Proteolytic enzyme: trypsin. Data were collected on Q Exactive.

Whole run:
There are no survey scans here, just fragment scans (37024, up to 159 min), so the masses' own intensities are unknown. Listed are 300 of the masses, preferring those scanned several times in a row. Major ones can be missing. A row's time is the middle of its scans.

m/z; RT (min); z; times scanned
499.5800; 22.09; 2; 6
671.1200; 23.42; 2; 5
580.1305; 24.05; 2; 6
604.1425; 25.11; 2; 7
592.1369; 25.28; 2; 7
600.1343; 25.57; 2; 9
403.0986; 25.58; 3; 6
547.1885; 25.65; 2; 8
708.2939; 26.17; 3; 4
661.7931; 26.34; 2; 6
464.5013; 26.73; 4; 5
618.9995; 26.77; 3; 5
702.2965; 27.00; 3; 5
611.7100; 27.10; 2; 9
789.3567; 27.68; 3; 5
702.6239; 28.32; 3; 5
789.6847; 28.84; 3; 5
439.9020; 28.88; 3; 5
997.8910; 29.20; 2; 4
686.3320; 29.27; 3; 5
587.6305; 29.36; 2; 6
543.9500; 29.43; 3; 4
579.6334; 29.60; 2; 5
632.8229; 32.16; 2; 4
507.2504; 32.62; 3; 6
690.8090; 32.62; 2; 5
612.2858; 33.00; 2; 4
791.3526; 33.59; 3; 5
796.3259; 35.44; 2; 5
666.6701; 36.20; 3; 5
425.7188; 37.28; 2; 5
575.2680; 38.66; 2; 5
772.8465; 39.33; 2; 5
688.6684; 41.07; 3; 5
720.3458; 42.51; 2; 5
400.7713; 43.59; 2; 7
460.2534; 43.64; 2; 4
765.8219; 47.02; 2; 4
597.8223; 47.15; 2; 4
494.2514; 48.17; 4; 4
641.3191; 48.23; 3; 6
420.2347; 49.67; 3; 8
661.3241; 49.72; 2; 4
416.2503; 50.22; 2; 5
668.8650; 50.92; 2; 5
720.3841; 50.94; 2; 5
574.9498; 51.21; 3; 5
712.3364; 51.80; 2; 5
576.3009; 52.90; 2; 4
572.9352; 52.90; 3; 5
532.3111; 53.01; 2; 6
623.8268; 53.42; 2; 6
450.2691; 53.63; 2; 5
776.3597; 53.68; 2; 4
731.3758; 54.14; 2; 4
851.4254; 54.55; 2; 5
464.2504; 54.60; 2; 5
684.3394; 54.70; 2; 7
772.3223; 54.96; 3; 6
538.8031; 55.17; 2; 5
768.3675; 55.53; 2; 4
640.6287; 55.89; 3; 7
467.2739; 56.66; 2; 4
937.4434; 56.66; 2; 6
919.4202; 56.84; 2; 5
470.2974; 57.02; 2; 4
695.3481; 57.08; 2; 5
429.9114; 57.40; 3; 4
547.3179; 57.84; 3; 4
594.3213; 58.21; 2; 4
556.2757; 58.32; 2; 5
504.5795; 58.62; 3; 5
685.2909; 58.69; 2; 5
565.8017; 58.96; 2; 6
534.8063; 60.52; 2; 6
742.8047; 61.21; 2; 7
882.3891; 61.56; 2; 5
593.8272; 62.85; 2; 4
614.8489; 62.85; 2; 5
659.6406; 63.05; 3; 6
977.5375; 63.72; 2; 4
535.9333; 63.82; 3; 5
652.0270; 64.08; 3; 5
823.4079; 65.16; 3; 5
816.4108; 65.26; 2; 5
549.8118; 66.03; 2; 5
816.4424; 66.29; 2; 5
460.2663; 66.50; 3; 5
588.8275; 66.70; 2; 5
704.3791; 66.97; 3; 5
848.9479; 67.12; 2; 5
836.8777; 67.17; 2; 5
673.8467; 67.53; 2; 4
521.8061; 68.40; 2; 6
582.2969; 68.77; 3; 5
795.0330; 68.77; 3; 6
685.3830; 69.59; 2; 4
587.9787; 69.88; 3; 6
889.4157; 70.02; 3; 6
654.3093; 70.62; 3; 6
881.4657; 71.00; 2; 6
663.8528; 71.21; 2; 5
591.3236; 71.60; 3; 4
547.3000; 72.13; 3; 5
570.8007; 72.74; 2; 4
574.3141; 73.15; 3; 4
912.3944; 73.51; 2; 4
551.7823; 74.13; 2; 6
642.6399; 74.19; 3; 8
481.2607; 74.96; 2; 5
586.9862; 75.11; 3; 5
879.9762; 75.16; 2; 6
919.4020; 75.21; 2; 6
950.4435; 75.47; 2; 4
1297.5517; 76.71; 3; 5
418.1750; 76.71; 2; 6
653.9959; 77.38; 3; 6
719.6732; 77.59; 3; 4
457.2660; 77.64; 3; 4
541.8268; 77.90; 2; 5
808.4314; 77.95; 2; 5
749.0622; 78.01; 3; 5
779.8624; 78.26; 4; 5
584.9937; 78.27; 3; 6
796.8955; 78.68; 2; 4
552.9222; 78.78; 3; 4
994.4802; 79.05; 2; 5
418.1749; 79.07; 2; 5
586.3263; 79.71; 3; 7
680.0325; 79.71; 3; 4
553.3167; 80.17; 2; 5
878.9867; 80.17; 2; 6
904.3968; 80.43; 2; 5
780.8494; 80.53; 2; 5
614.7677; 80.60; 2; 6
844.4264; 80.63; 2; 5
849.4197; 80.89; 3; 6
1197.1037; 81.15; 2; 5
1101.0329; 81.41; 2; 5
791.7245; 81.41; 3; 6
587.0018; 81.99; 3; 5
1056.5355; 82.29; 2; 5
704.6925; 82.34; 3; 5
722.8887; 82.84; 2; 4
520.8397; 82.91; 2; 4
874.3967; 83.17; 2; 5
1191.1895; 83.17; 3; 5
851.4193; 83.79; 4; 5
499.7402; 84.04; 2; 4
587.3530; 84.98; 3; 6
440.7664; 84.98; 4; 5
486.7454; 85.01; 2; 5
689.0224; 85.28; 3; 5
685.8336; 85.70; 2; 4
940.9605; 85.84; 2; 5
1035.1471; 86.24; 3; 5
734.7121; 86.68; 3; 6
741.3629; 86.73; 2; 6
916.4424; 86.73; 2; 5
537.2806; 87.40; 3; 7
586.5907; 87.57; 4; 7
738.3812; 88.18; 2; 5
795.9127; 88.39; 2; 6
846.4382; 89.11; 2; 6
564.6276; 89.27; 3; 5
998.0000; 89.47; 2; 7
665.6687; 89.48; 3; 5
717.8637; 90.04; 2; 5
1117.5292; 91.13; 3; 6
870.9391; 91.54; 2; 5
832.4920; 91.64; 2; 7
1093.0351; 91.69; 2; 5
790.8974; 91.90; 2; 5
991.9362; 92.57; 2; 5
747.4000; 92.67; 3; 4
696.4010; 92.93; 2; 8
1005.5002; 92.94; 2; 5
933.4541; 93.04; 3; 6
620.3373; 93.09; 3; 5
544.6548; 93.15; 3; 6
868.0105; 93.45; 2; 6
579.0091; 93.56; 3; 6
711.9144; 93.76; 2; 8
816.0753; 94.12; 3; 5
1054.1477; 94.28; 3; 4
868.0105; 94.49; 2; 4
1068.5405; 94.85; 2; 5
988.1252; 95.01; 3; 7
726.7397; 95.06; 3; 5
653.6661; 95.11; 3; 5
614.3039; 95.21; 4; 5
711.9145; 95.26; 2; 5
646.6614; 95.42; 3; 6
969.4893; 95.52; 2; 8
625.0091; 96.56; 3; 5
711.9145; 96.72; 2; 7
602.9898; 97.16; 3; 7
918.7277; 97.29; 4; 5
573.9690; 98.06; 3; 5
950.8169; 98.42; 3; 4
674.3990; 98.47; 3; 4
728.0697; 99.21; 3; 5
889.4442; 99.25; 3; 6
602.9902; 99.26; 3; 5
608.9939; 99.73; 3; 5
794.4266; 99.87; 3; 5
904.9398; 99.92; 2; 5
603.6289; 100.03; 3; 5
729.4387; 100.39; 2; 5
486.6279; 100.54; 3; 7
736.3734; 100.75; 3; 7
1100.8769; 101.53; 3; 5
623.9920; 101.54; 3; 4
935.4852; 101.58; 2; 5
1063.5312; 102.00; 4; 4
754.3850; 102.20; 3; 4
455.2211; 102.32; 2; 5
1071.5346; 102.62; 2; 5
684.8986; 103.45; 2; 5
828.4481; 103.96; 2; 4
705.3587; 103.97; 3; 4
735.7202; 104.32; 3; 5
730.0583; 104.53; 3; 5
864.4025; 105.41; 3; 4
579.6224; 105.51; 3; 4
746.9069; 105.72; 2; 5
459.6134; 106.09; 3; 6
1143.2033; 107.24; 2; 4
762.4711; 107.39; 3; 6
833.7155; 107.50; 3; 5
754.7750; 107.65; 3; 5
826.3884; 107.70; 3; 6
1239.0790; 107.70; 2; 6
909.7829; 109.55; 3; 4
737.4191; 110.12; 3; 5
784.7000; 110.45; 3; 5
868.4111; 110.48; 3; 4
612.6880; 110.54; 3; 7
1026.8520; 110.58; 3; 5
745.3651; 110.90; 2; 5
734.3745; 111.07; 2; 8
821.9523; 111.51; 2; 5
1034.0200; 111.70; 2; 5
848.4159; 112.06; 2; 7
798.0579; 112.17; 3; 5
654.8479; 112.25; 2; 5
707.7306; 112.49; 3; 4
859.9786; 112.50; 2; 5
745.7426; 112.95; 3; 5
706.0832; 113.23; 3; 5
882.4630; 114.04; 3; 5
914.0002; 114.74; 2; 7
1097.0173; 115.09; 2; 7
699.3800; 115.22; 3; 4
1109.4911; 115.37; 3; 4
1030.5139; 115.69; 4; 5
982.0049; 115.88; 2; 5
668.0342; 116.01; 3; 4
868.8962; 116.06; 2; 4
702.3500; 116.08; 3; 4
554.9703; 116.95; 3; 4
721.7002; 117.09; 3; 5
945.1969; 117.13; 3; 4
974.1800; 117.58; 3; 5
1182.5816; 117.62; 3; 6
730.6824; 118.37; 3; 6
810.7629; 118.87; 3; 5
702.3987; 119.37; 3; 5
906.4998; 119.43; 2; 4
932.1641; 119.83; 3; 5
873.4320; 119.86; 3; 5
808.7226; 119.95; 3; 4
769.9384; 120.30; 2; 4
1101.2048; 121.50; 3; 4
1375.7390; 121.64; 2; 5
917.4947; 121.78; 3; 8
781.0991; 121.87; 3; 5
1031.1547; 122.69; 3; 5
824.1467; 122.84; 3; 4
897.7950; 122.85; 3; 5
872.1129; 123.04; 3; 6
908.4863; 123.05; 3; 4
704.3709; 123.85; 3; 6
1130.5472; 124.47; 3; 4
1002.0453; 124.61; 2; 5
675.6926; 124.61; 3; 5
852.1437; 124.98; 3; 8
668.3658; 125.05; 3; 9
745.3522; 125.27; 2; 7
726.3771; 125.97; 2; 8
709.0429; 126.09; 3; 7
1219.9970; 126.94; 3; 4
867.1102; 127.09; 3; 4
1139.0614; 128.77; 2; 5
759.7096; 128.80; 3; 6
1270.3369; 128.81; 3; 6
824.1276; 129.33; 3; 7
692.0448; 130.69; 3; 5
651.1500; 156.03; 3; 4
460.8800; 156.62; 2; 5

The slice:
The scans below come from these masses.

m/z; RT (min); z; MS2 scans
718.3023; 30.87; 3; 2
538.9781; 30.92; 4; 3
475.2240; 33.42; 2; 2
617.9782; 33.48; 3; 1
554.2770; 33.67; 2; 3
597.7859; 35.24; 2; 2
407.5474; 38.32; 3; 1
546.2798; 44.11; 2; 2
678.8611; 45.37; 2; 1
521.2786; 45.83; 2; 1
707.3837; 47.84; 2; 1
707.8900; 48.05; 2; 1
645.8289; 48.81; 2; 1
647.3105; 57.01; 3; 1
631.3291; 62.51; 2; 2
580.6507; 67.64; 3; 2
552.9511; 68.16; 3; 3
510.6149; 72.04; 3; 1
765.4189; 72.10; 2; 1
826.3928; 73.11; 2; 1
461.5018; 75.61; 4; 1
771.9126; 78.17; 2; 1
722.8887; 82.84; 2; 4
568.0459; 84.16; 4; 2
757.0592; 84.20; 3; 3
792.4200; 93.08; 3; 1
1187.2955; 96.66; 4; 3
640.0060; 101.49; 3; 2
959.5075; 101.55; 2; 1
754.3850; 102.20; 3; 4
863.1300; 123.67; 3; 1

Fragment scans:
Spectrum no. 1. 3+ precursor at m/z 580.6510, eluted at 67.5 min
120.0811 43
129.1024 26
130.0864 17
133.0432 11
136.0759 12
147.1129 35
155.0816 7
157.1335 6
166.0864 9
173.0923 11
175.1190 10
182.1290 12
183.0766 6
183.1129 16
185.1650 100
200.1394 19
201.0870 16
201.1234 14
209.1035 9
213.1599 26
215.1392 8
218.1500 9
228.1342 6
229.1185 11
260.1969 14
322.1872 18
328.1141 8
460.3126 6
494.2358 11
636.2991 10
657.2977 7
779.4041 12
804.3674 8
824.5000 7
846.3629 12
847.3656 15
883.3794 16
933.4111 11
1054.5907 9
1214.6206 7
Match: LVEALC[Carbamidomethyl]TEHNISLLK
How sure: 99%
Peak identities: 129.1024: y1-H2O+, 130.0864: y1-NH3+, 133.0432: Imm-C(cam), 147.1129: y1+, 185.1650: a2+, 213.1599: b2+, 260.1969: y2+, 460.3126: y4+, 494.2358: internal EHNI, 824.5000: y7+, 1054.5907: y9+, 1214.6206: y10+

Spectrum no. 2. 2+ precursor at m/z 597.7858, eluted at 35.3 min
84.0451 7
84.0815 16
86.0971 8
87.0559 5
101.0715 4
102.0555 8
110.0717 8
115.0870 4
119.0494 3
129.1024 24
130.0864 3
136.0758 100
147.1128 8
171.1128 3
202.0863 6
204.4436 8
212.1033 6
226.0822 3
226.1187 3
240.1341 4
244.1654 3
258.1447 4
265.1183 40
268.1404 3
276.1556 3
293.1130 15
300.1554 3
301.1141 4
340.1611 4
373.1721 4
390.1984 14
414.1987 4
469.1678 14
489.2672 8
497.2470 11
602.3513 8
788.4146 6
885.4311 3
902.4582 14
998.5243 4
Match: YENGELVNEK
How sure: 99%
Peak identities: 84.0451: Imm-E-H2O, 84.0815: Imm-K-NH3, 86.0971: Imm-L/I, 87.0559: Imm-N, 102.0555: Imm-E, 129.1024: y1-H2O+, 130.0864: y1-NH3+, 136.0758: Imm-Y, 147.1128: y1+, 258.1447: y2-H2O+, 265.1183: a2+, 276.1556: y2+, 293.1130: b2+, 300.1554: internal GEL, 301.1141: internal ENG, 373.1721: y3-NH3+, 390.1984: y3+, 414.1987: internal NGEL, 489.2672: y4+, 602.3513: y5+, 788.4146: y7+, 885.4311: y8-NH3+, 902.4582: y8+

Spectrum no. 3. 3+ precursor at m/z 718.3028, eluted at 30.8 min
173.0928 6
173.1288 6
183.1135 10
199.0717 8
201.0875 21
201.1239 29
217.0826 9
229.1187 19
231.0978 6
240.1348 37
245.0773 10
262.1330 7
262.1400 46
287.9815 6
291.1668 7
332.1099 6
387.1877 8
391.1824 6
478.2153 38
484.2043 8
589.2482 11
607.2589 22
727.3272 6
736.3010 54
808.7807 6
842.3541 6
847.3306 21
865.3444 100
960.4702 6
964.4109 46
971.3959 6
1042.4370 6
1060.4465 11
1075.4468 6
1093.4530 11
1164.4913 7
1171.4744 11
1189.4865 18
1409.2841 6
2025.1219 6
Match: EKEDKDDEAEVEEESEDK
How sure: 99%
Peak identities: 173.0928: internal EA-CO, 199.0717: internal ES-H2O, 201.0875: internal EA, 201.1239: internal EV-CO, 217.0826: internal ES, 229.1187: internal EV, 231.0978: y4-NH3++, 240.1348: b2-H2O+, 245.0773: internal ED, 262.1400: y2+, 332.1099: internal SED, 387.1877: b3+, 391.1824: y3+, 478.2153: y4+, 484.2043: b4-H2O+, 589.2482: y5-H2O+, 607.2589: y5+, 727.3272: b6-H2O+, 736.3010: y6+, 842.3541: b7-H2O+, 847.3306: y7-H2O+, 865.3444: y7+, 964.4109: y8+, 971.3959: b8-H2O+, 1042.4370: b9-H2O+, 1060.4465: b9+, 1075.4468: y9-H2O+, 1093.4530: y9+, 1164.4913: y10+, 1171.4744: b10-H2O+, 1189.4865: b10+

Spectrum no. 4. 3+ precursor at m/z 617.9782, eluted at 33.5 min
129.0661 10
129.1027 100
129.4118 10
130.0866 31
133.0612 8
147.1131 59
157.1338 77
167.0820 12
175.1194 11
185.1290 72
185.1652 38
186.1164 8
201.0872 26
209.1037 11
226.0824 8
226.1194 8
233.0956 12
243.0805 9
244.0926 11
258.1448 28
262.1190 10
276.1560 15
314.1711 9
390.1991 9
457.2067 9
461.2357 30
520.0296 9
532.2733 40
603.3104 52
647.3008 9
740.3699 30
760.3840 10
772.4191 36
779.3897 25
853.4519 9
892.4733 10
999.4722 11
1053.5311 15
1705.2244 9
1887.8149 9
Match: LAENDKQEALHAAANEK
How sure: 99%
Peak identities: 129.1027: y1-H2O+, 130.0866: y1-NH3+, 147.1131: y1+, 157.1338: a2+, 185.1290: b2+, 201.0872: internal AE, 209.1037: internal HA, 226.0824: internal EN-H2O, 244.0926: internal EN, 258.1448: y2-H2O+, 276.1560: y2+, 314.1711: b3+, 390.1991: y3+, 461.2357: y4+, 532.2733: y5+, 603.3104: y6+, 740.3699: y7+, 853.4519: y8+, 999.4722: b9+, 1053.5311: y10+

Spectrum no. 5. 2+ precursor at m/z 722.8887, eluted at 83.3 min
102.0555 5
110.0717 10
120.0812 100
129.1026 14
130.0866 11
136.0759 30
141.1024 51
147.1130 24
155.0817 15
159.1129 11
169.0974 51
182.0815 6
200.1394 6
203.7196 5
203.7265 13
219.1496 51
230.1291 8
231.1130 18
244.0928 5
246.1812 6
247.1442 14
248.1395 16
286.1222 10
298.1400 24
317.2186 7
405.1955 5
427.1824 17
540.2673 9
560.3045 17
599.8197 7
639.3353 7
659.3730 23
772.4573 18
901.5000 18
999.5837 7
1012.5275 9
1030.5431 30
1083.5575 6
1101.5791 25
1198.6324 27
Match: VFPAEELVNEAVK
How sure: 99%
Peak identities: 102.0555: Imm-E, 120.0812: Imm-F, 129.1026: y1-H2O+, 130.0866: y1-NH3+, 141.1024: internal PA-CO, 147.1130: y1+, 169.0974: internal PA, 219.1496: a2+, 244.0928: internal NE, 246.1812: y2+, 247.1442: b2+, 298.1400: internal PAE, 317.2186: y3+, 427.1824: internal PAEE, 540.2673: internal PAEEL, 560.3045: y5+, 599.8197: y11++, 639.3353: internal PAEELV, 659.3730: y6+, 772.4573: y7+, 901.5000: y8+, 1012.5275: y9-H2O+, 1030.5431: y9+, 1101.5791: y10+, 1198.6324: y11+

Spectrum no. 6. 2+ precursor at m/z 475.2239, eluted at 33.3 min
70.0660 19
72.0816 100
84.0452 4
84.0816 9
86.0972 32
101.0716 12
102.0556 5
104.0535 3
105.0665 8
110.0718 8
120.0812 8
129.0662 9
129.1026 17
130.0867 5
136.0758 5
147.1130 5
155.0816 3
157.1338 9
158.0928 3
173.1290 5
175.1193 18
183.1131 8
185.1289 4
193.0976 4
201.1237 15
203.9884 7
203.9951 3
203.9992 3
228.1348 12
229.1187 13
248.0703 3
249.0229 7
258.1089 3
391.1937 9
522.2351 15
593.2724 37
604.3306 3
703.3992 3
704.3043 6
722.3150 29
Match: GAVEAMTDR
How sure: 99%
Peak identities: 72.0816: Imm-V, 84.0452: Imm-E-H2O, 101.0716: a2+, 102.0556: Imm-E, 104.0535: Imm-M, 129.0662: b2+, 158.0928: y1-NH3+, 175.1193: y1+, 201.1237: internal VE-CO, 228.1348: b3+, 229.1187: internal VE, 391.1937: y3+, 522.2351: y4+, 593.2724: y5+, 704.3043: y6-H2O+, 722.3150: y6+

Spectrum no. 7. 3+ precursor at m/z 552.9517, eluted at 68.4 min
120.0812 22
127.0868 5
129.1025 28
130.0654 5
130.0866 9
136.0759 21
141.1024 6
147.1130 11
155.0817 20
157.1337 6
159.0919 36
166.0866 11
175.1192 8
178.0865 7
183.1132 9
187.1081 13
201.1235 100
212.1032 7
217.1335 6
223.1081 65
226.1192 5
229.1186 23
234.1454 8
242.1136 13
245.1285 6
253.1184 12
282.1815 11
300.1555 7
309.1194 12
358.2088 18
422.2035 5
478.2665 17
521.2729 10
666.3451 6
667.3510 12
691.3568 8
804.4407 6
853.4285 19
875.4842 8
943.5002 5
Match: DIPGSPFTAHIYPNK
How sure: 90%
Peak identities: 120.0812: Imm-F, 129.1025: y1-H2O+, 130.0866: y1-NH3+, 136.0759: Imm-Y, 147.1130: y1+, 201.1235: a2+, 229.1186: b2+, 242.1136: internal PGS, 358.2088: y3+, 521.2729: y4+, 666.3451: y12++, 943.5002: y8+

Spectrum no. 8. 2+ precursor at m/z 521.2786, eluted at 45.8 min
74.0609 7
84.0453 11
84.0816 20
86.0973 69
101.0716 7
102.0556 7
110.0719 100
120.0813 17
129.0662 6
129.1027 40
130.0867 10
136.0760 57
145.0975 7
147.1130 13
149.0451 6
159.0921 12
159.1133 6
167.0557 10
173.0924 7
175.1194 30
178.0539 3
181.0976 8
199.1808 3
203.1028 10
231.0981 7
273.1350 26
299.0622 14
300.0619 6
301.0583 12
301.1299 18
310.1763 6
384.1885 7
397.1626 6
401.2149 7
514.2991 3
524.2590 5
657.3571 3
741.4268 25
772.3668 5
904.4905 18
Match: HYNLLPER
How sure: 99%
Peak identities: 84.0453: Imm-E-H2O, 86.0973: Imm-L/I, 102.0556: Imm-E, 110.0719: Imm-H, 136.0760: Imm-Y, 175.1194: y1+, 273.1350: a2+, 301.1299: b2+, 384.1885: y3-NH3+, 397.1626: b3-H2O+, 401.2149: y3+, 514.2991: y4+, 741.4268: y6+, 904.4905: y7+

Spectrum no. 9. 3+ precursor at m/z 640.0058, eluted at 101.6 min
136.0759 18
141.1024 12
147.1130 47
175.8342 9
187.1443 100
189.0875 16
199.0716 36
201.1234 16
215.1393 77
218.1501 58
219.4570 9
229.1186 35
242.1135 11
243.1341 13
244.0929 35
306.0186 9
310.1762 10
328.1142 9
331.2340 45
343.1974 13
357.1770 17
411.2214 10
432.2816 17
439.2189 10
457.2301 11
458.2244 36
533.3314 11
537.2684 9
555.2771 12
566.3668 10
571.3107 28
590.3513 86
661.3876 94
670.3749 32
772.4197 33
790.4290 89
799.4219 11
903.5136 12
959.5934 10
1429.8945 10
Match: TLQDIVESELEAGTTLAK
How sure: 99%
Peak identities: 147.1130: y1+, 187.1443: a2+, 201.1234: y2-NH3+, 215.1393: b2+, 218.1501: y2+, 229.1186: internal DI, 243.1341: internal EL, 244.0929: internal QD, 331.2340: y3+, 343.1974: b3+, 357.1770: internal LQD, 432.2816: y4+, 457.2301: internal DIVE, 458.2244: b4+, 533.3314: y5+, 571.3107: b5+, 590.3513: y6+, 661.3876: y7+, 670.3749: b6+, 772.4197: y8-H2O+, 790.4290: y8+, 799.4219: b7+, 903.5136: y9+

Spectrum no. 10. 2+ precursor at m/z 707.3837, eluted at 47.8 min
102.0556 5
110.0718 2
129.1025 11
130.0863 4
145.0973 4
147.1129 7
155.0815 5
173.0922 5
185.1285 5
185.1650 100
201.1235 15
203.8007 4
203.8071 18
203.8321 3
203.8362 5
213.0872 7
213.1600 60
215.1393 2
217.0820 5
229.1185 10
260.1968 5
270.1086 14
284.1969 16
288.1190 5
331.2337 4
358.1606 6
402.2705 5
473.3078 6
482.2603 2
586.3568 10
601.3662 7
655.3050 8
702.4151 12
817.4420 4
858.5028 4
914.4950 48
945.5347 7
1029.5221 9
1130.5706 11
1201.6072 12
Match: VIATDPDTGAAAAIK
How sure: 99%
Peak identities: 129.1025: y1-H2O+, 130.0863: y1-NH3+, 145.0973: internal AT-CO, 147.1129: y1+, 155.0815: internal AT-H2O, 173.0922: internal AT, 185.1285: internal IA, 185.1650: a2+, 213.0872: internal DP, 213.1600: b2+, 217.0820: internal TD, 260.1968: y2+, 270.1086: internal ATD-H2O, 284.1969: b3+, 288.1190: internal ATD, 331.2337: y3+, 402.2705: y4+, 473.3078: y5+, 482.2603: b5-H2O+, 601.3662: y7+, 702.4151: y8+, 817.4420: y9+, 914.4950: y10+, 1029.5221: y11+, 1130.5706: y12+, 1201.6072: y13+

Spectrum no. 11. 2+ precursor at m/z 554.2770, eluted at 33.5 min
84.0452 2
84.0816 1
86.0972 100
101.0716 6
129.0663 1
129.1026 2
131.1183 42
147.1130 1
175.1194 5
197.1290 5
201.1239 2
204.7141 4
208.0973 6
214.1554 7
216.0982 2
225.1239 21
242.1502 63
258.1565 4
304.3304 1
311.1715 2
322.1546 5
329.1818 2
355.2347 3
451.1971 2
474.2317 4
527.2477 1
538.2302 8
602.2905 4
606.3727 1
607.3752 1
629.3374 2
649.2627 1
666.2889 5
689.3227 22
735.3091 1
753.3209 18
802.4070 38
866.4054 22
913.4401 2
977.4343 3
Match: LQLSQSEM[Oxidation]R
How sure: 99%
Peak identities: 84.0452: Imm-E-H2O, 86.0972: Imm-L/I, 101.0716: Imm-Q, 175.1194: y1+, 201.1239: internal LS, 214.1554: a2+, 216.0982: internal SQ, 225.1239: b2-NH3+, 242.1502: b2+, 258.1565: y2-CH4SO+, 311.1715: internal QLS-H2O, 322.1546: y2+, 329.1818: internal QLS, 355.2347: b3+, 451.1971: y3+, 474.2317: y4-CH4SO+, 538.2302: y4+, 602.2905: y5-CH4SO+, 649.2627: y5-NH3+, 666.2889: y5+, 689.3227: y6-CH4SO+, 735.3091: y6-H2O+, 753.3209: y6+, 802.4070: y7-CH4SO+, 866.4054: y7+, 977.4343: y8-NH3+

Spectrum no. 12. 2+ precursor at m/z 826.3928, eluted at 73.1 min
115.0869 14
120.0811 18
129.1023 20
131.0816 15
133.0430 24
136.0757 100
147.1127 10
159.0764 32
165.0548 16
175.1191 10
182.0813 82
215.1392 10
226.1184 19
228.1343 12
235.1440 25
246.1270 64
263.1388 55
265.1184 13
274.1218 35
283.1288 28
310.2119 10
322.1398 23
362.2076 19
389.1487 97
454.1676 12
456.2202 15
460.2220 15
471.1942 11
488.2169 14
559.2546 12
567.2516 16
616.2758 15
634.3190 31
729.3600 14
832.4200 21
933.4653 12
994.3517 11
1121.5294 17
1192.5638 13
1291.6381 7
Match: C[Carbamidomethyl]LDVAGIQGNGNIGTY
How sure: 99%
Peak identities: 131.0816: internal GT-CO, 133.0430: a1+, 136.0757: Imm-Y, 159.0764: internal GT, 182.0813: y1+, 228.1343: internal NI, 246.1270: a2+, 265.1184: y2-H2O+, 274.1218: b2+, 283.1288: y2+, 322.1398: y3-H2O+, 389.1487: b3+, 460.2220: a4+, 488.2169: b4+, 559.2546: b5+, 616.2758: b6+, 729.3600: b7+

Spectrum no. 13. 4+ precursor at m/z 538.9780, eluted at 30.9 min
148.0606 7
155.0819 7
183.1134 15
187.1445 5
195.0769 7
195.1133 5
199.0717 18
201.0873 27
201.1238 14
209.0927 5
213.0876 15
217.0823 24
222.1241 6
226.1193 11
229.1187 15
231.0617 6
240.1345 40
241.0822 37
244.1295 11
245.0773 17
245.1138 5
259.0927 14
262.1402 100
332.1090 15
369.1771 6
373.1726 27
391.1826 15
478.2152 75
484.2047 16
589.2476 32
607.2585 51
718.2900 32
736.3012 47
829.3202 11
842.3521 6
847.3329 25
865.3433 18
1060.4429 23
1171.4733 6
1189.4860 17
Same neutral mass as scan 3, in a different charge state and at about the same time. Shared peaks include that scan's b9+, b10+, y2+, y3+, y4+, y5+, y6+ and y7+.
Match: EKEDKDDEAEVEEESEDK
How sure: 99%
Peak identities: 199.0717: internal ES-H2O, 201.0873: internal EA, 201.1238: internal EV-CO, 217.0823: internal ES, 229.1187: internal EV, 231.0617: internal DD, 240.1345: b2-H2O+, 241.0822: internal EE-H2O, 244.1295: y2-H2O+, 245.0773: internal ED, 245.1138: y2-NH3+, 259.0927: internal EE, 262.1402: y2+, 332.1090: internal SED, 369.1771: b3-H2O+, 373.1726: b6++, 391.1826: y3+, 478.2152: y4+, 484.2047: b4-H2O+, 589.2476: y5-H2O+, 607.2585: y5+, 718.2900: y6-H2O+, 736.3012: y6+, 842.3521: b7-H2O+, 847.3329: y7-H2O+, 865.3433: y7+, 1060.4429: b9+, 1171.4733: b10-H2O+, 1189.4860: b10+

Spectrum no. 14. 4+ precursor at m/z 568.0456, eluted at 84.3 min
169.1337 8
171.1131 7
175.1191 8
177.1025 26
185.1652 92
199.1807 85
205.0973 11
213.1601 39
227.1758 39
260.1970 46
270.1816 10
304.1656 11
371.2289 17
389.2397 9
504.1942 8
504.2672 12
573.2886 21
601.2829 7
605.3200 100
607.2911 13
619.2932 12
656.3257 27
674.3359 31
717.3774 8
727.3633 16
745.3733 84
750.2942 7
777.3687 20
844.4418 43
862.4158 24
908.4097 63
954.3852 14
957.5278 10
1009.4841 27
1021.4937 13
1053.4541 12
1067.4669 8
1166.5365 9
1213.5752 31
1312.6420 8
Match: KLESDTAVIVGFFDKDDEIK
How sure: 99%
Peak identities: 171.1131: internal AV, 177.1025: internal GF-CO, 185.1652: internal VI-CO, 205.0973: internal GF, 213.1601: internal VI, 260.1970: y2+, 270.1816: internal IVG, 304.1656: internal VGF, 371.2289: b3+, 389.2397: y3+, 504.2672: y4+, 573.2886: b5+, 601.2829: y5-H2O+, 607.2911: y10++, 619.2932: y5+, 656.3257: b6-H2O+, 674.3359: b6+, 717.3774: a7+, 727.3633: b7-H2O+, 745.3733: b7+, 844.4418: b8+, 862.4158: y7+, 957.5278: b9+, 1009.4841: y8+, 1213.5752: y10+, 1312.6420: y11+

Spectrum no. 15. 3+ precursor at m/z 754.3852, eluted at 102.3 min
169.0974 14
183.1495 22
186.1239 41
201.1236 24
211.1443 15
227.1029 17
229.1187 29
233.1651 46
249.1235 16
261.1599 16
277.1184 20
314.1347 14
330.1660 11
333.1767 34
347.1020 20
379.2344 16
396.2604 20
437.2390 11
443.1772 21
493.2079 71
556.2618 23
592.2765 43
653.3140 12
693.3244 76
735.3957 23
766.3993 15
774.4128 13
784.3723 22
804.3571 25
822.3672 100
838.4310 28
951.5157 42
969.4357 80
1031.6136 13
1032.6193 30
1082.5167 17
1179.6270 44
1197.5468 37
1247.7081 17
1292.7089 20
Match: GKPLPESEIIDLFETVC[Carbamidomethyl]GEK
How sure: 99%
Peak identities: 169.0974: b2-NH3+, 183.1495: internal PL-CO, 186.1239: b2+, 201.1236: internal TV, 211.1443: internal PL, 227.1029: internal PE, 229.1187: internal ID, 233.1651: internal LF-CO, 249.1235: internal FE-CO, 261.1599: internal LF, 277.1184: internal FE, 314.1347: internal PES, 330.1660: internal SEI, 333.1767: y3+, 347.1020: internal C[Carbamidomethyl]GE, 379.2344: b4-NH3+, 396.2604: b4+, 437.2390: internal PLPE, 443.1772: internal PESE, 493.2079: y4+, 556.2618: internal PESEI, 592.2765: y5+, 653.3140: internal PLPESE, 693.3244: y6+, 804.3571: y7-H2O+, 822.3672: y7+, 838.4310: b8+, 951.5157: b9+, 969.4357: y8+, 1082.5167: y9+, 1179.6270: b11+, 1197.5468: y10+, 1292.7089: b12+

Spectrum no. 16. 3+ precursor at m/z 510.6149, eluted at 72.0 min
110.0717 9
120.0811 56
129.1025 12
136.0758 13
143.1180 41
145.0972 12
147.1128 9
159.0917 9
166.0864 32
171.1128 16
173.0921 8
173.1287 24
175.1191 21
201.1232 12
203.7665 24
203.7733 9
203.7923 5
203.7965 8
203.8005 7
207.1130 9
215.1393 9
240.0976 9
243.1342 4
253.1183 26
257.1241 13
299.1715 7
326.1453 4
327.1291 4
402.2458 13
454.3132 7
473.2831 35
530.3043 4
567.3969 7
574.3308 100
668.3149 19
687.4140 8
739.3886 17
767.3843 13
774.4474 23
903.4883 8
Match: AVQQSLESITANIR
How sure: 99%
Peak identities: 143.1180: a2+, 145.0972: internal TA-CO, 171.1128: b2+, 173.0921: internal TA, 173.1287: internal SL-CO, 175.1191: y1+, 201.1232: internal SL, 215.1393: internal IT, 243.1342: internal LE, 257.1241: internal QQ, 299.1715: b3+, 402.2458: y3+, 473.2831: y4+, 574.3308: y5+, 687.4140: y6+, 774.4474: y7+, 903.4883: y8+

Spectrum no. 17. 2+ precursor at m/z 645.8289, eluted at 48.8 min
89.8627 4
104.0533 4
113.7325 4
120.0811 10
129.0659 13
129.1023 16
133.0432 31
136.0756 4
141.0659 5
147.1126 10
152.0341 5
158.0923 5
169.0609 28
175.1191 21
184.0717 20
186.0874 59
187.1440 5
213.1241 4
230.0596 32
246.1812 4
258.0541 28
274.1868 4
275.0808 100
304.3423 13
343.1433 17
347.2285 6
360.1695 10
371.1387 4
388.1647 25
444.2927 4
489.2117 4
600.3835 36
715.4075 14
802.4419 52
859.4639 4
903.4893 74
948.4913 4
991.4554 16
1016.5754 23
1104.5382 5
Match: C[Carbamidomethyl]NITSDGVAVVR
How sure: 99%
Peak identities: 133.0432: a1+, 158.0923: y1-NH3+, 175.1191: y1+, 258.0541: b2-NH3+, 274.1868: y2+, 275.0808: b2+, 360.1695: a3+, 371.1387: b3-NH3+, 388.1647: b3+, 444.2927: y4+, 489.2117: b4+, 600.3835: y6+, 715.4075: y7+, 802.4419: y8+, 903.4893: y9+, 1016.5754: y10+

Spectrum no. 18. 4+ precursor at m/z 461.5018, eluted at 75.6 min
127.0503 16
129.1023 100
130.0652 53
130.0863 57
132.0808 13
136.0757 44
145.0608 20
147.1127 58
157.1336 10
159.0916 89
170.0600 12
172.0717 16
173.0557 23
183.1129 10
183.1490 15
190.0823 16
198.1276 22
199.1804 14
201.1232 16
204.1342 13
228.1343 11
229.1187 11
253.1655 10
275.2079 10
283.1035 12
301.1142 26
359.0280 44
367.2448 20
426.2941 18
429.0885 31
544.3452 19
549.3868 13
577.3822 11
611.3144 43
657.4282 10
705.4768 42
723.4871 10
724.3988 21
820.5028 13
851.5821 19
Match: DGQYNWLDPLRPIKK
How sure: 90%
Peak identities: 129.1023: y1-H2O+, 130.0863: y1-NH3+, 136.0757: Imm-Y, 145.0608: a2+, 147.1127: y1+, 159.0916: Imm-W, 173.0557: b2+, 275.2079: y2+, 283.1035: b3-H2O+, 301.1142: b3+, 367.2448: internal PLR, 426.2941: y7++, 577.3822: internal PLRPI, 705.4768: internal PLRPIK, 851.5821: y7+

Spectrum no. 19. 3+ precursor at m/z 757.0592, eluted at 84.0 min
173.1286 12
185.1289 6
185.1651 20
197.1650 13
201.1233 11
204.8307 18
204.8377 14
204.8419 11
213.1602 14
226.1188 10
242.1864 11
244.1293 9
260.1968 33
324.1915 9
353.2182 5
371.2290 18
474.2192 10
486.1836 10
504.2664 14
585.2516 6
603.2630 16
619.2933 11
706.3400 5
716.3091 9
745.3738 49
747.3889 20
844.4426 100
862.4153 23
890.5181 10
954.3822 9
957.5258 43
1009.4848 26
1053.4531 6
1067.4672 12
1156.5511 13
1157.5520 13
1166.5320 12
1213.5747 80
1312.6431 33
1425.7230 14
The same neutral mass as scan 14, at another charge and at about the same time. Recurring here: that scan's b9+, y2+, y4+, y5+, y7+, y8+, y10+ and y11+.
Match: KLESDTAVIVGFFDKDDEIK
How sure: 99%
Peak identities: 185.1651: internal VI-CO, 213.1602: internal VI, 242.1864: b2+, 244.1293: internal DK, 260.1968: y2+, 353.2182: b3-H2O+, 371.2290: b3+, 504.2664: y4+, 619.2933: y5+, 745.3738: b7+, 747.3889: y6+, 844.4426: b8+, 862.4153: y7+, 957.5258: b9+, 1009.4848: y8+, 1156.5511: y9+, 1157.5520: y9+ 13C, 1213.5747: y10+, 1312.6431: y11+, 1425.7230: y12+

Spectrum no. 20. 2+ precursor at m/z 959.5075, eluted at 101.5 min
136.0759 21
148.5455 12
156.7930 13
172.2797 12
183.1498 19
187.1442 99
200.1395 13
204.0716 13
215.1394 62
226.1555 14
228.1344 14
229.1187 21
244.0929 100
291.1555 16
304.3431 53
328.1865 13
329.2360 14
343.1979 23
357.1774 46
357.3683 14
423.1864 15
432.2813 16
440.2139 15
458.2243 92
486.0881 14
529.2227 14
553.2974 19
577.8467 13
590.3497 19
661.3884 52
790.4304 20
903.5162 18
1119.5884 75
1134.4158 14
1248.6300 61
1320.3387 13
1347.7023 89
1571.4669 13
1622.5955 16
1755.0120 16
The same neutral mass as scan 9, in a different charge state and at about the same time. The peaks in common include that scan's b2+, b3+, b4+, y4+, y6+, y7+, y8+ and y9+.
Match: TLQDIVESELEAGTTLAK
How sure: 99%
Peak identities: 187.1442: a2+, 200.1395: y2-H2O+, 215.1394: b2+, 229.1187: internal DI, 244.0929: internal QD, 328.1865: internal DIV, 343.1979: b3+, 357.1774: internal LQD, 432.2813: y4+, 440.2139: b4-H2O+, 458.2243: b4+, 553.2974: b5-H2O+, 590.3497: y6+, 661.3884: y7+, 790.4304: y8+, 903.5162: y9+, 1119.5884: y11+, 1248.6300: y12+, 1347.7023: y13+

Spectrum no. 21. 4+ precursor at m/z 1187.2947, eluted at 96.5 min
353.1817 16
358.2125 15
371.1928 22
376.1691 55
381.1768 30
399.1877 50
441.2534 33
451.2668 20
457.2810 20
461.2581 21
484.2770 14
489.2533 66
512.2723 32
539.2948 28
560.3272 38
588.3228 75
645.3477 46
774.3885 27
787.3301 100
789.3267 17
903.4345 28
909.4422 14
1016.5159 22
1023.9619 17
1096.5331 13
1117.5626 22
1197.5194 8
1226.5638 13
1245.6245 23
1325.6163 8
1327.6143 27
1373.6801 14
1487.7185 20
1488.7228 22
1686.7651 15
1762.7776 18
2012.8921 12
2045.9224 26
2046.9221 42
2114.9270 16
Match: no reliable match

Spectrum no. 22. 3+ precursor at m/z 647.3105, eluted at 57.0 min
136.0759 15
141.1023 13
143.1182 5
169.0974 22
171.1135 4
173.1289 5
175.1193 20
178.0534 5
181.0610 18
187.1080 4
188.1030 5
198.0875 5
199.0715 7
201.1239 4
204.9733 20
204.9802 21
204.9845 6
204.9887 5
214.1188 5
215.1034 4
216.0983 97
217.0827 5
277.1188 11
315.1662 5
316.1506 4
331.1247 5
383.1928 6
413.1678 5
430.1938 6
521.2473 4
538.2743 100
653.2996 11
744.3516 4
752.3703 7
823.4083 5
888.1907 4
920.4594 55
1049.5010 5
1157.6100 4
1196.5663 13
Match: SQVNTDVFEPAVDPHER
How sure: 99%
Peak identities: 141.1023: internal PA-CO, 143.1182: internal AV-CO, 169.0974: internal PA, 171.1135: internal AV, 175.1193: y1+, 187.1080: internal DV-CO, 188.1030: a2+, 198.0875: b2-H2O+, 199.0715: b2-NH3+, 214.1188: internal VN, 215.1034: internal DV, 216.0983: b2+, 217.0827: internal TD, 277.1188: internal FE, 315.1662: b3+, 316.1506: internal TDV, 331.1247: internal NTD, 383.1928: internal PAVD, 430.1938: internal VNTD, 521.2473: y4-NH3+, 538.2743: y4+, 653.2996: y5+, 744.3516: b7+, 752.3703: y6+, 823.4083: y7+, 920.4594: y8+, 1049.5010: y9+, 1196.5663: y10+

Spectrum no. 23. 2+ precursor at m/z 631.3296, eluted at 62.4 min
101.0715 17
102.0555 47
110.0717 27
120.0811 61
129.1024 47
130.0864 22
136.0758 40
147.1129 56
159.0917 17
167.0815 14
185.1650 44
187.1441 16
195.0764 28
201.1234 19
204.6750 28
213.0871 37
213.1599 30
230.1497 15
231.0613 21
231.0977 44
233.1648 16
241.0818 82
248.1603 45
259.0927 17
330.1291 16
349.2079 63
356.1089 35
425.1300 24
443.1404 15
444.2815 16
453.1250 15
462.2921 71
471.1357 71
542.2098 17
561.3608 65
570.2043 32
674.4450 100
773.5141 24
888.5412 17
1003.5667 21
Match: EEDDVLVLTTK
How sure: 99%
Peak identities: 102.0555: a1+, 129.1024: y1-H2O+, 130.0864: y1-NH3+, 147.1129: y1+, 185.1650: internal VL-CO, 213.1599: internal VL, 230.1497: y2-H2O+, 231.0613: internal DD, 231.0977: a2+, 241.0818: b2-H2O+, 248.1603: y2+, 259.0927: b2+, 330.1291: internal DDV, 349.2079: y3+, 356.1089: b3-H2O+, 444.2815: y4-H2O+, 462.2921: y4+, 471.1357: b4-H2O+, 561.3608: y5+, 570.2043: b5-H2O+, 674.4450: y6+, 773.5141: y7+, 888.5412: y8+, 1003.5667: y9+

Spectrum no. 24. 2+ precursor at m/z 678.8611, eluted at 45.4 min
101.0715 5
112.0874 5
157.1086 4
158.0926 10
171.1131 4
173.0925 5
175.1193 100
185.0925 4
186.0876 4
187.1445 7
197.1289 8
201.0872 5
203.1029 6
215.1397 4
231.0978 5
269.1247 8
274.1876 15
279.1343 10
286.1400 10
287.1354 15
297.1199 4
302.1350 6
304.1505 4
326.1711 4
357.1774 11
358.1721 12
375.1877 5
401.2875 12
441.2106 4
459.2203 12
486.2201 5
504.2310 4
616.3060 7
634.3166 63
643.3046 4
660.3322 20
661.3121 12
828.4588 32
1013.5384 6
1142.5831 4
Match: ITEGQPTQLDVR
How sure: 90%
Peak identities: 101.0715: Imm-Q, 112.0874: Imm-R-NH3, 157.1086: y1-H2O+, 158.0926: y1-NH3+, 175.1193: y1+, 186.0876: internal GQ, 187.1445: a2+, 197.1289: b2-H2O+, 203.1029: internal TE-CO, 215.1397: b2+, 231.0978: internal TE, 274.1876: y2+, 326.1711: b3-H2O+, 357.1774: internal QLD, 828.4588: y7+, 1013.5384: y9+, 1142.5831: y10+

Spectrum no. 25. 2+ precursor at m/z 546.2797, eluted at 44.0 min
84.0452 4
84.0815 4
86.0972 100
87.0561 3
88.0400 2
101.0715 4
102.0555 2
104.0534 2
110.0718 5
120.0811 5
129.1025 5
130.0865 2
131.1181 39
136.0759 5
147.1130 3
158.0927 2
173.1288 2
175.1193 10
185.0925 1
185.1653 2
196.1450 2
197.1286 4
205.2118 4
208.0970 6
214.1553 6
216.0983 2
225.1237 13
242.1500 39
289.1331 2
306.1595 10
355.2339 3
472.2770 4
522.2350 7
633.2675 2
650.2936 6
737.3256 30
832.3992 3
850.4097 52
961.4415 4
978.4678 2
Compared with scan 11, this peptide measures about 15.99 Da lighter. The peaks in common include that scan's b2+, b3+ and y1+. Moved by the same mass: scan 11's y2+ to 306.1595, y4+ to 522.2350, y5+ to 650.2936, y6+ to 737.3256, y7+ to 850.4097.
Match: LQLSQSEMR
How sure: 99%
Peak identities: 84.0452: Imm-E-H2O, 86.0972: Imm-L/I, 101.0715: Imm-Q, 102.0555: Imm-E, 104.0534: Imm-M, 158.0927: y1-NH3+, 175.1193: y1+, 214.1553: a2+, 216.0983: internal SQ, 225.1237: b2-NH3+, 242.1500: b2+, 289.1331: y2-NH3+, 306.1595: y2+, 355.2339: b3+, 522.2350: y4+, 633.2675: y5-NH3+, 650.2936: y5+, 737.3256: y6+, 832.3992: y7-H2O+, 850.4097: y7+, 961.4415: y8-NH3+, 978.4678: y8+

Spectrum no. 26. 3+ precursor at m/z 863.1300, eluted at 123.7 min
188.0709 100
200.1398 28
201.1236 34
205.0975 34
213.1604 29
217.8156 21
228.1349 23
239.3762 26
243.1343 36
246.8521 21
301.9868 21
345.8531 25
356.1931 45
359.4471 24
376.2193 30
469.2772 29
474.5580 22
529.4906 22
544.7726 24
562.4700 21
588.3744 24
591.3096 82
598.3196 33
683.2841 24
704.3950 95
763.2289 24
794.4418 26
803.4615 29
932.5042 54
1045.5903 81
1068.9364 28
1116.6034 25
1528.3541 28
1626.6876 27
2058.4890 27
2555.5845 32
Match: NLQLETLNSDLNSVIEVISQSAAK at M+1
How sure: 90%
Peak identities: 200.1398: a2+, 201.1236: y2-NH3+, 213.1604: internal VI, 228.1349: b2+, 243.1343: internal LE, 356.1931: b3+, 376.2193: y4+, 469.2772: b4+, 591.3096: y6+, 598.3196: b5+, 704.3950: y7+, 794.4418: b7-H2O+, 803.4615: y8+, 932.5042: y9+, 1045.5903: y10+

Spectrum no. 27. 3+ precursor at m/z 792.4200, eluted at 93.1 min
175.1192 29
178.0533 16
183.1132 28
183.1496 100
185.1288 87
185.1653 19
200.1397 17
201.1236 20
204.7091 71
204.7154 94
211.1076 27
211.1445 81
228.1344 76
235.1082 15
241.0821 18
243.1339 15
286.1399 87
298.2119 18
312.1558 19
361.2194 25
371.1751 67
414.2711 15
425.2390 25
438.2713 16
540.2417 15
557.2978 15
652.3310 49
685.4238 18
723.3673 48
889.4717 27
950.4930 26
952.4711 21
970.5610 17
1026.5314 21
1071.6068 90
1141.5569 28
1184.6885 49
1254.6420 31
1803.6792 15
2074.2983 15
Match: INPLC[Carbamidomethyl]PVDLVIDHSVQVDVSR
How sure: 90%
Peak identities: 175.1192: y1+, 200.1397: a2+, 211.1076: b2-NH3+, 228.1344: b2+, 312.1558: internal PVD, 361.2194: y3+, 371.1751: internal PLC[Carbamidomethyl], 425.2390: internal PVDL, 438.2713: b4+, 557.2978: y5-H2O+, 889.4717: y8+, 1026.5314: y9+, 1141.5569: y10+, 1254.6420: y11+
Probably co-isolated: GVEILTDAVAVTLGPK, 2+, precursor 791.96. Ions: 286.1399: b3+, 414.2711: y4+, 685.4238: y7+, 970.5610: y10+, 1071.6068: y11+, 1184.6885: y12+

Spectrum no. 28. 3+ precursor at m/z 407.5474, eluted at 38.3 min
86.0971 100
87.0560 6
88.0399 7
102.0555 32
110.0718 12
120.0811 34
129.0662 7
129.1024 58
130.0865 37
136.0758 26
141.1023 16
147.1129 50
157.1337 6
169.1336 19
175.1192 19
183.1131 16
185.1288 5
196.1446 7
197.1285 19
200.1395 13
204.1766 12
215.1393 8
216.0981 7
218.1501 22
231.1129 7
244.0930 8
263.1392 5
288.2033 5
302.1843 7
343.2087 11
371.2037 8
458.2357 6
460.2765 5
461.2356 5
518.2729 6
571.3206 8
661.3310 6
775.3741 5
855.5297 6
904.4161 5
Match: VDRFLENEAK
How sure: 99%
Peak identities: 86.0971: Imm-L/I, 87.0560: Imm-N, 88.0399: Imm-D, 102.0555: Imm-E, 120.0811: Imm-F, 129.1024: y1-H2O+, 130.0865: y1-NH3+, 147.1129: y1+, 200.1395: y2-H2O+, 216.0981: internal EN-CO, 218.1501: y2+, 244.0930: internal EN, 343.2087: a3+, 371.2037: b3+, 461.2356: y4+, 518.2729: b4+

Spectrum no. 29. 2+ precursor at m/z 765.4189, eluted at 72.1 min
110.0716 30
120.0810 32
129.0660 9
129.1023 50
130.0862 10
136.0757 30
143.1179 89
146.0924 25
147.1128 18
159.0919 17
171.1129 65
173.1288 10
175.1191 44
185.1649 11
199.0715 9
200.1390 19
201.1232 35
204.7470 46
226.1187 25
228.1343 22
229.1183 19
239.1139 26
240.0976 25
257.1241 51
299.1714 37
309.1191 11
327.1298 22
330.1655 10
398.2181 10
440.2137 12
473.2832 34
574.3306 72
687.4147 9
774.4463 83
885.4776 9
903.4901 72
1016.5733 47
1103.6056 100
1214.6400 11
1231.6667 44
Same neutral mass as scan 16, in a different charge state and at about the same time. The peaks in common include that scan's b2+, b3+, y1+, y4+, y5+, y6+, y7+ and y8+.
Match: AVQQSLESITANIR
How sure: 99%
Peak identities: 143.1179: a2+, 171.1129: b2+, 173.1288: internal SL-CO, 175.1191: y1+, 200.1390: internal VQ-CO, 201.1232: internal SL, 228.1343: internal VQ, 257.1241: internal QQ, 299.1714: b3+, 330.1655: internal SLE, 473.2832: y4+, 574.3306: y5+, 687.4147: y6+, 774.4463: y7+, 885.4776: y8-H2O+, 903.4901: y8+, 1016.5733: y9+, 1103.6056: y10+, 1214.6400: y11-NH3+, 1231.6667: y11+

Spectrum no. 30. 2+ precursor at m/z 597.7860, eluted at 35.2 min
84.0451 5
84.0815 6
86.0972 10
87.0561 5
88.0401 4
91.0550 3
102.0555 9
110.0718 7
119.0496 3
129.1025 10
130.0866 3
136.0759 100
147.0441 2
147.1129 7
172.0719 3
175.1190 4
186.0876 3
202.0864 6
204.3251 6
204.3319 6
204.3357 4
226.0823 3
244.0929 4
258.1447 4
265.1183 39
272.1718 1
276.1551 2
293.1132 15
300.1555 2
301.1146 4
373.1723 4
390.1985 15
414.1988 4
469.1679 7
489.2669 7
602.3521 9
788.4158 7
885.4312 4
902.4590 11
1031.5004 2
Same precursor as scan 2 and at about the same time. The peaks in common include scan 2's b2+, y1+, y2+, y3+, y4+, y5+, y7+ and y8+.
Match: YENGELVNEK
How sure: 99%
Peak identities: 84.0451: Imm-E-H2O, 84.0815: Imm-K-NH3, 86.0972: Imm-L/I, 87.0561: Imm-N, 102.0555: Imm-E, 129.1025: y1-H2O+, 130.0866: y1-NH3+, 136.0759: Imm-Y, 147.1129: y1+, 172.0719: internal NG, 226.0823: internal EN-H2O, 244.0929: internal EN, 258.1447: y2-H2O+, 265.1183: a2+, 276.1551: y2+, 293.1132: b2+, 300.1555: internal GEL, 301.1146: internal ENG, 373.1723: y3-NH3+, 390.1985: y3+, 414.1988: internal NGEL, 489.2669: y4+, 602.3521: y5+, 788.4158: y7+, 885.4312: y8-NH3+, 902.4590: y8+, 1031.5004: y9+

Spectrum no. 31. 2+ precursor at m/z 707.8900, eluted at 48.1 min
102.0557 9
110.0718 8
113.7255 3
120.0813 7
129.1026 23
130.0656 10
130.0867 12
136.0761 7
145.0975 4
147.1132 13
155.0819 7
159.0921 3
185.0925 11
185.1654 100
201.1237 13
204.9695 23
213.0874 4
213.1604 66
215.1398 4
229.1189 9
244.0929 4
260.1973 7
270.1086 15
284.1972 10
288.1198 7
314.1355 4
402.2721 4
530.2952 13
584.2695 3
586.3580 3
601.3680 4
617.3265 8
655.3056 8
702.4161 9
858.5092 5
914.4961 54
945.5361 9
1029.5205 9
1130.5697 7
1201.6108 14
Match: VIATDPDTGAAAAIK at M+1
How sure: 90%
Peak identities: 129.1026: y1-H2O+, 130.0867: y1-NH3+, 147.1132: y1+, 185.0925: internal DP-CO, 185.1654: a2+, 213.0874: internal DP, 213.1604: b2+, 260.1973: y2+, 270.1086: internal ATD-H2O, 284.1972: b3+, 288.1198: internal ATD, 314.1355: internal TDP, 402.2721: y4+, 601.3680: y7+, 702.4161: y8+, 914.4961: y10+, 1029.5205: y11+, 1130.5697: y12+, 1201.6108: y13+

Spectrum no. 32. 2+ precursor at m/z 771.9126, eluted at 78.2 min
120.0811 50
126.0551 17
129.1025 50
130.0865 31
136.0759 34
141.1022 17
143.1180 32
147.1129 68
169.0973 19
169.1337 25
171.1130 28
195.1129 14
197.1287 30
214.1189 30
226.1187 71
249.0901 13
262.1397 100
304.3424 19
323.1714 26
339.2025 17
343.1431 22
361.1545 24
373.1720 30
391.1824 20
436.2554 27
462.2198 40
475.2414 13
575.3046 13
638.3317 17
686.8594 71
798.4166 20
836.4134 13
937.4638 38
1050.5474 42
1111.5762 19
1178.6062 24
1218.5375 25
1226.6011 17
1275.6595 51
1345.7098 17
Match: VAPPQITNFLAEDK
How sure: 99%
Peak identities: 120.0811: Imm-F, 129.1025: y1-H2O+, 130.0865: y1-NH3+, 141.1022: internal AP-CO, 143.1180: a2+, 147.1129: y1+, 169.0973: internal AP, 171.1130: b2+, 195.1129: internal PP, 226.1187: internal PQ, 262.1397: y2+, 323.1714: internal PPQ, 339.2025: internal PQI, 373.1720: y3-H2O+, 391.1824: y3+, 436.2554: internal PPQI, 462.2198: y4+, 575.3046: y5+, 638.3317: y11++, 686.8594: y12++, 836.4134: y7+, 937.4638: y8+, 1050.5474: y9+, 1178.6062: y10+, 1275.6595: y11+

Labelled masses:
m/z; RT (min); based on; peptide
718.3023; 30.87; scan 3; EKEDKDDEAEVEEESEDK
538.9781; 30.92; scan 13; EKEDKDDEAEVEEESEDK
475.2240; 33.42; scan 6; GAVEAMTDR
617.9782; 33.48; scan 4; LAENDKQEALHAAANEK
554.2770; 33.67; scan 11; LQLSQSEM[Oxidation]R
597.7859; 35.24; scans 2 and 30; YENGELVNEK
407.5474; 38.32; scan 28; VDRFLENEAK
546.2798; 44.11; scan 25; LQLSQSEMR
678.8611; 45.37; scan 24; ITEGQPTQLDVR
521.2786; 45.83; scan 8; HYNLLPER
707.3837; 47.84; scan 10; VIATDPDTGAAAAIK
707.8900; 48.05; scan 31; VIATDPDTGAAAAIK at M+1
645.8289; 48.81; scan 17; C[Carbamidomethyl]NITSDGVAVVR
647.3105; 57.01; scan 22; SQVNTDVFEPAVDPHER
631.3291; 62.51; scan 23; EEDDVLVLTTK
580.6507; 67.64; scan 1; LVEALC[Carbamidomethyl]TEHNISLLK
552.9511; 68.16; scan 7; DIPGSPFTAHIYPNK
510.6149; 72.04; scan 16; AVQQSLESITANIR
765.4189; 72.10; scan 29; AVQQSLESITANIR
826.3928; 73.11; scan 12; C[Carbamidomethyl]LDVAGIQGNGNIGTY
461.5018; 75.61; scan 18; DGQYNWLDPLRPIKK
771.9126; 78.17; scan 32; VAPPQITNFLAEDK
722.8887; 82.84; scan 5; VFPAEELVNEAVK
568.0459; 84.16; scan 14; KLESDTAVIVGFFDKDDEIK
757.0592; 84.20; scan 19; KLESDTAVIVGFFDKDDEIK
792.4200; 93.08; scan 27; INPLC[Carbamidomethyl]PVDLVIDHSVQVDVSR
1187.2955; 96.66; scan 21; unknown
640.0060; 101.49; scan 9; TLQDIVESELEAGTTLAK
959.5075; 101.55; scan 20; TLQDIVESELEAGTTLAK
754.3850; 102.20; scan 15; GKPLPESEIIDLFETVC[Carbamidomethyl]GEK
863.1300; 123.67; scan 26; NLQLETLNSDLNSVIEVISQSAAK at M+1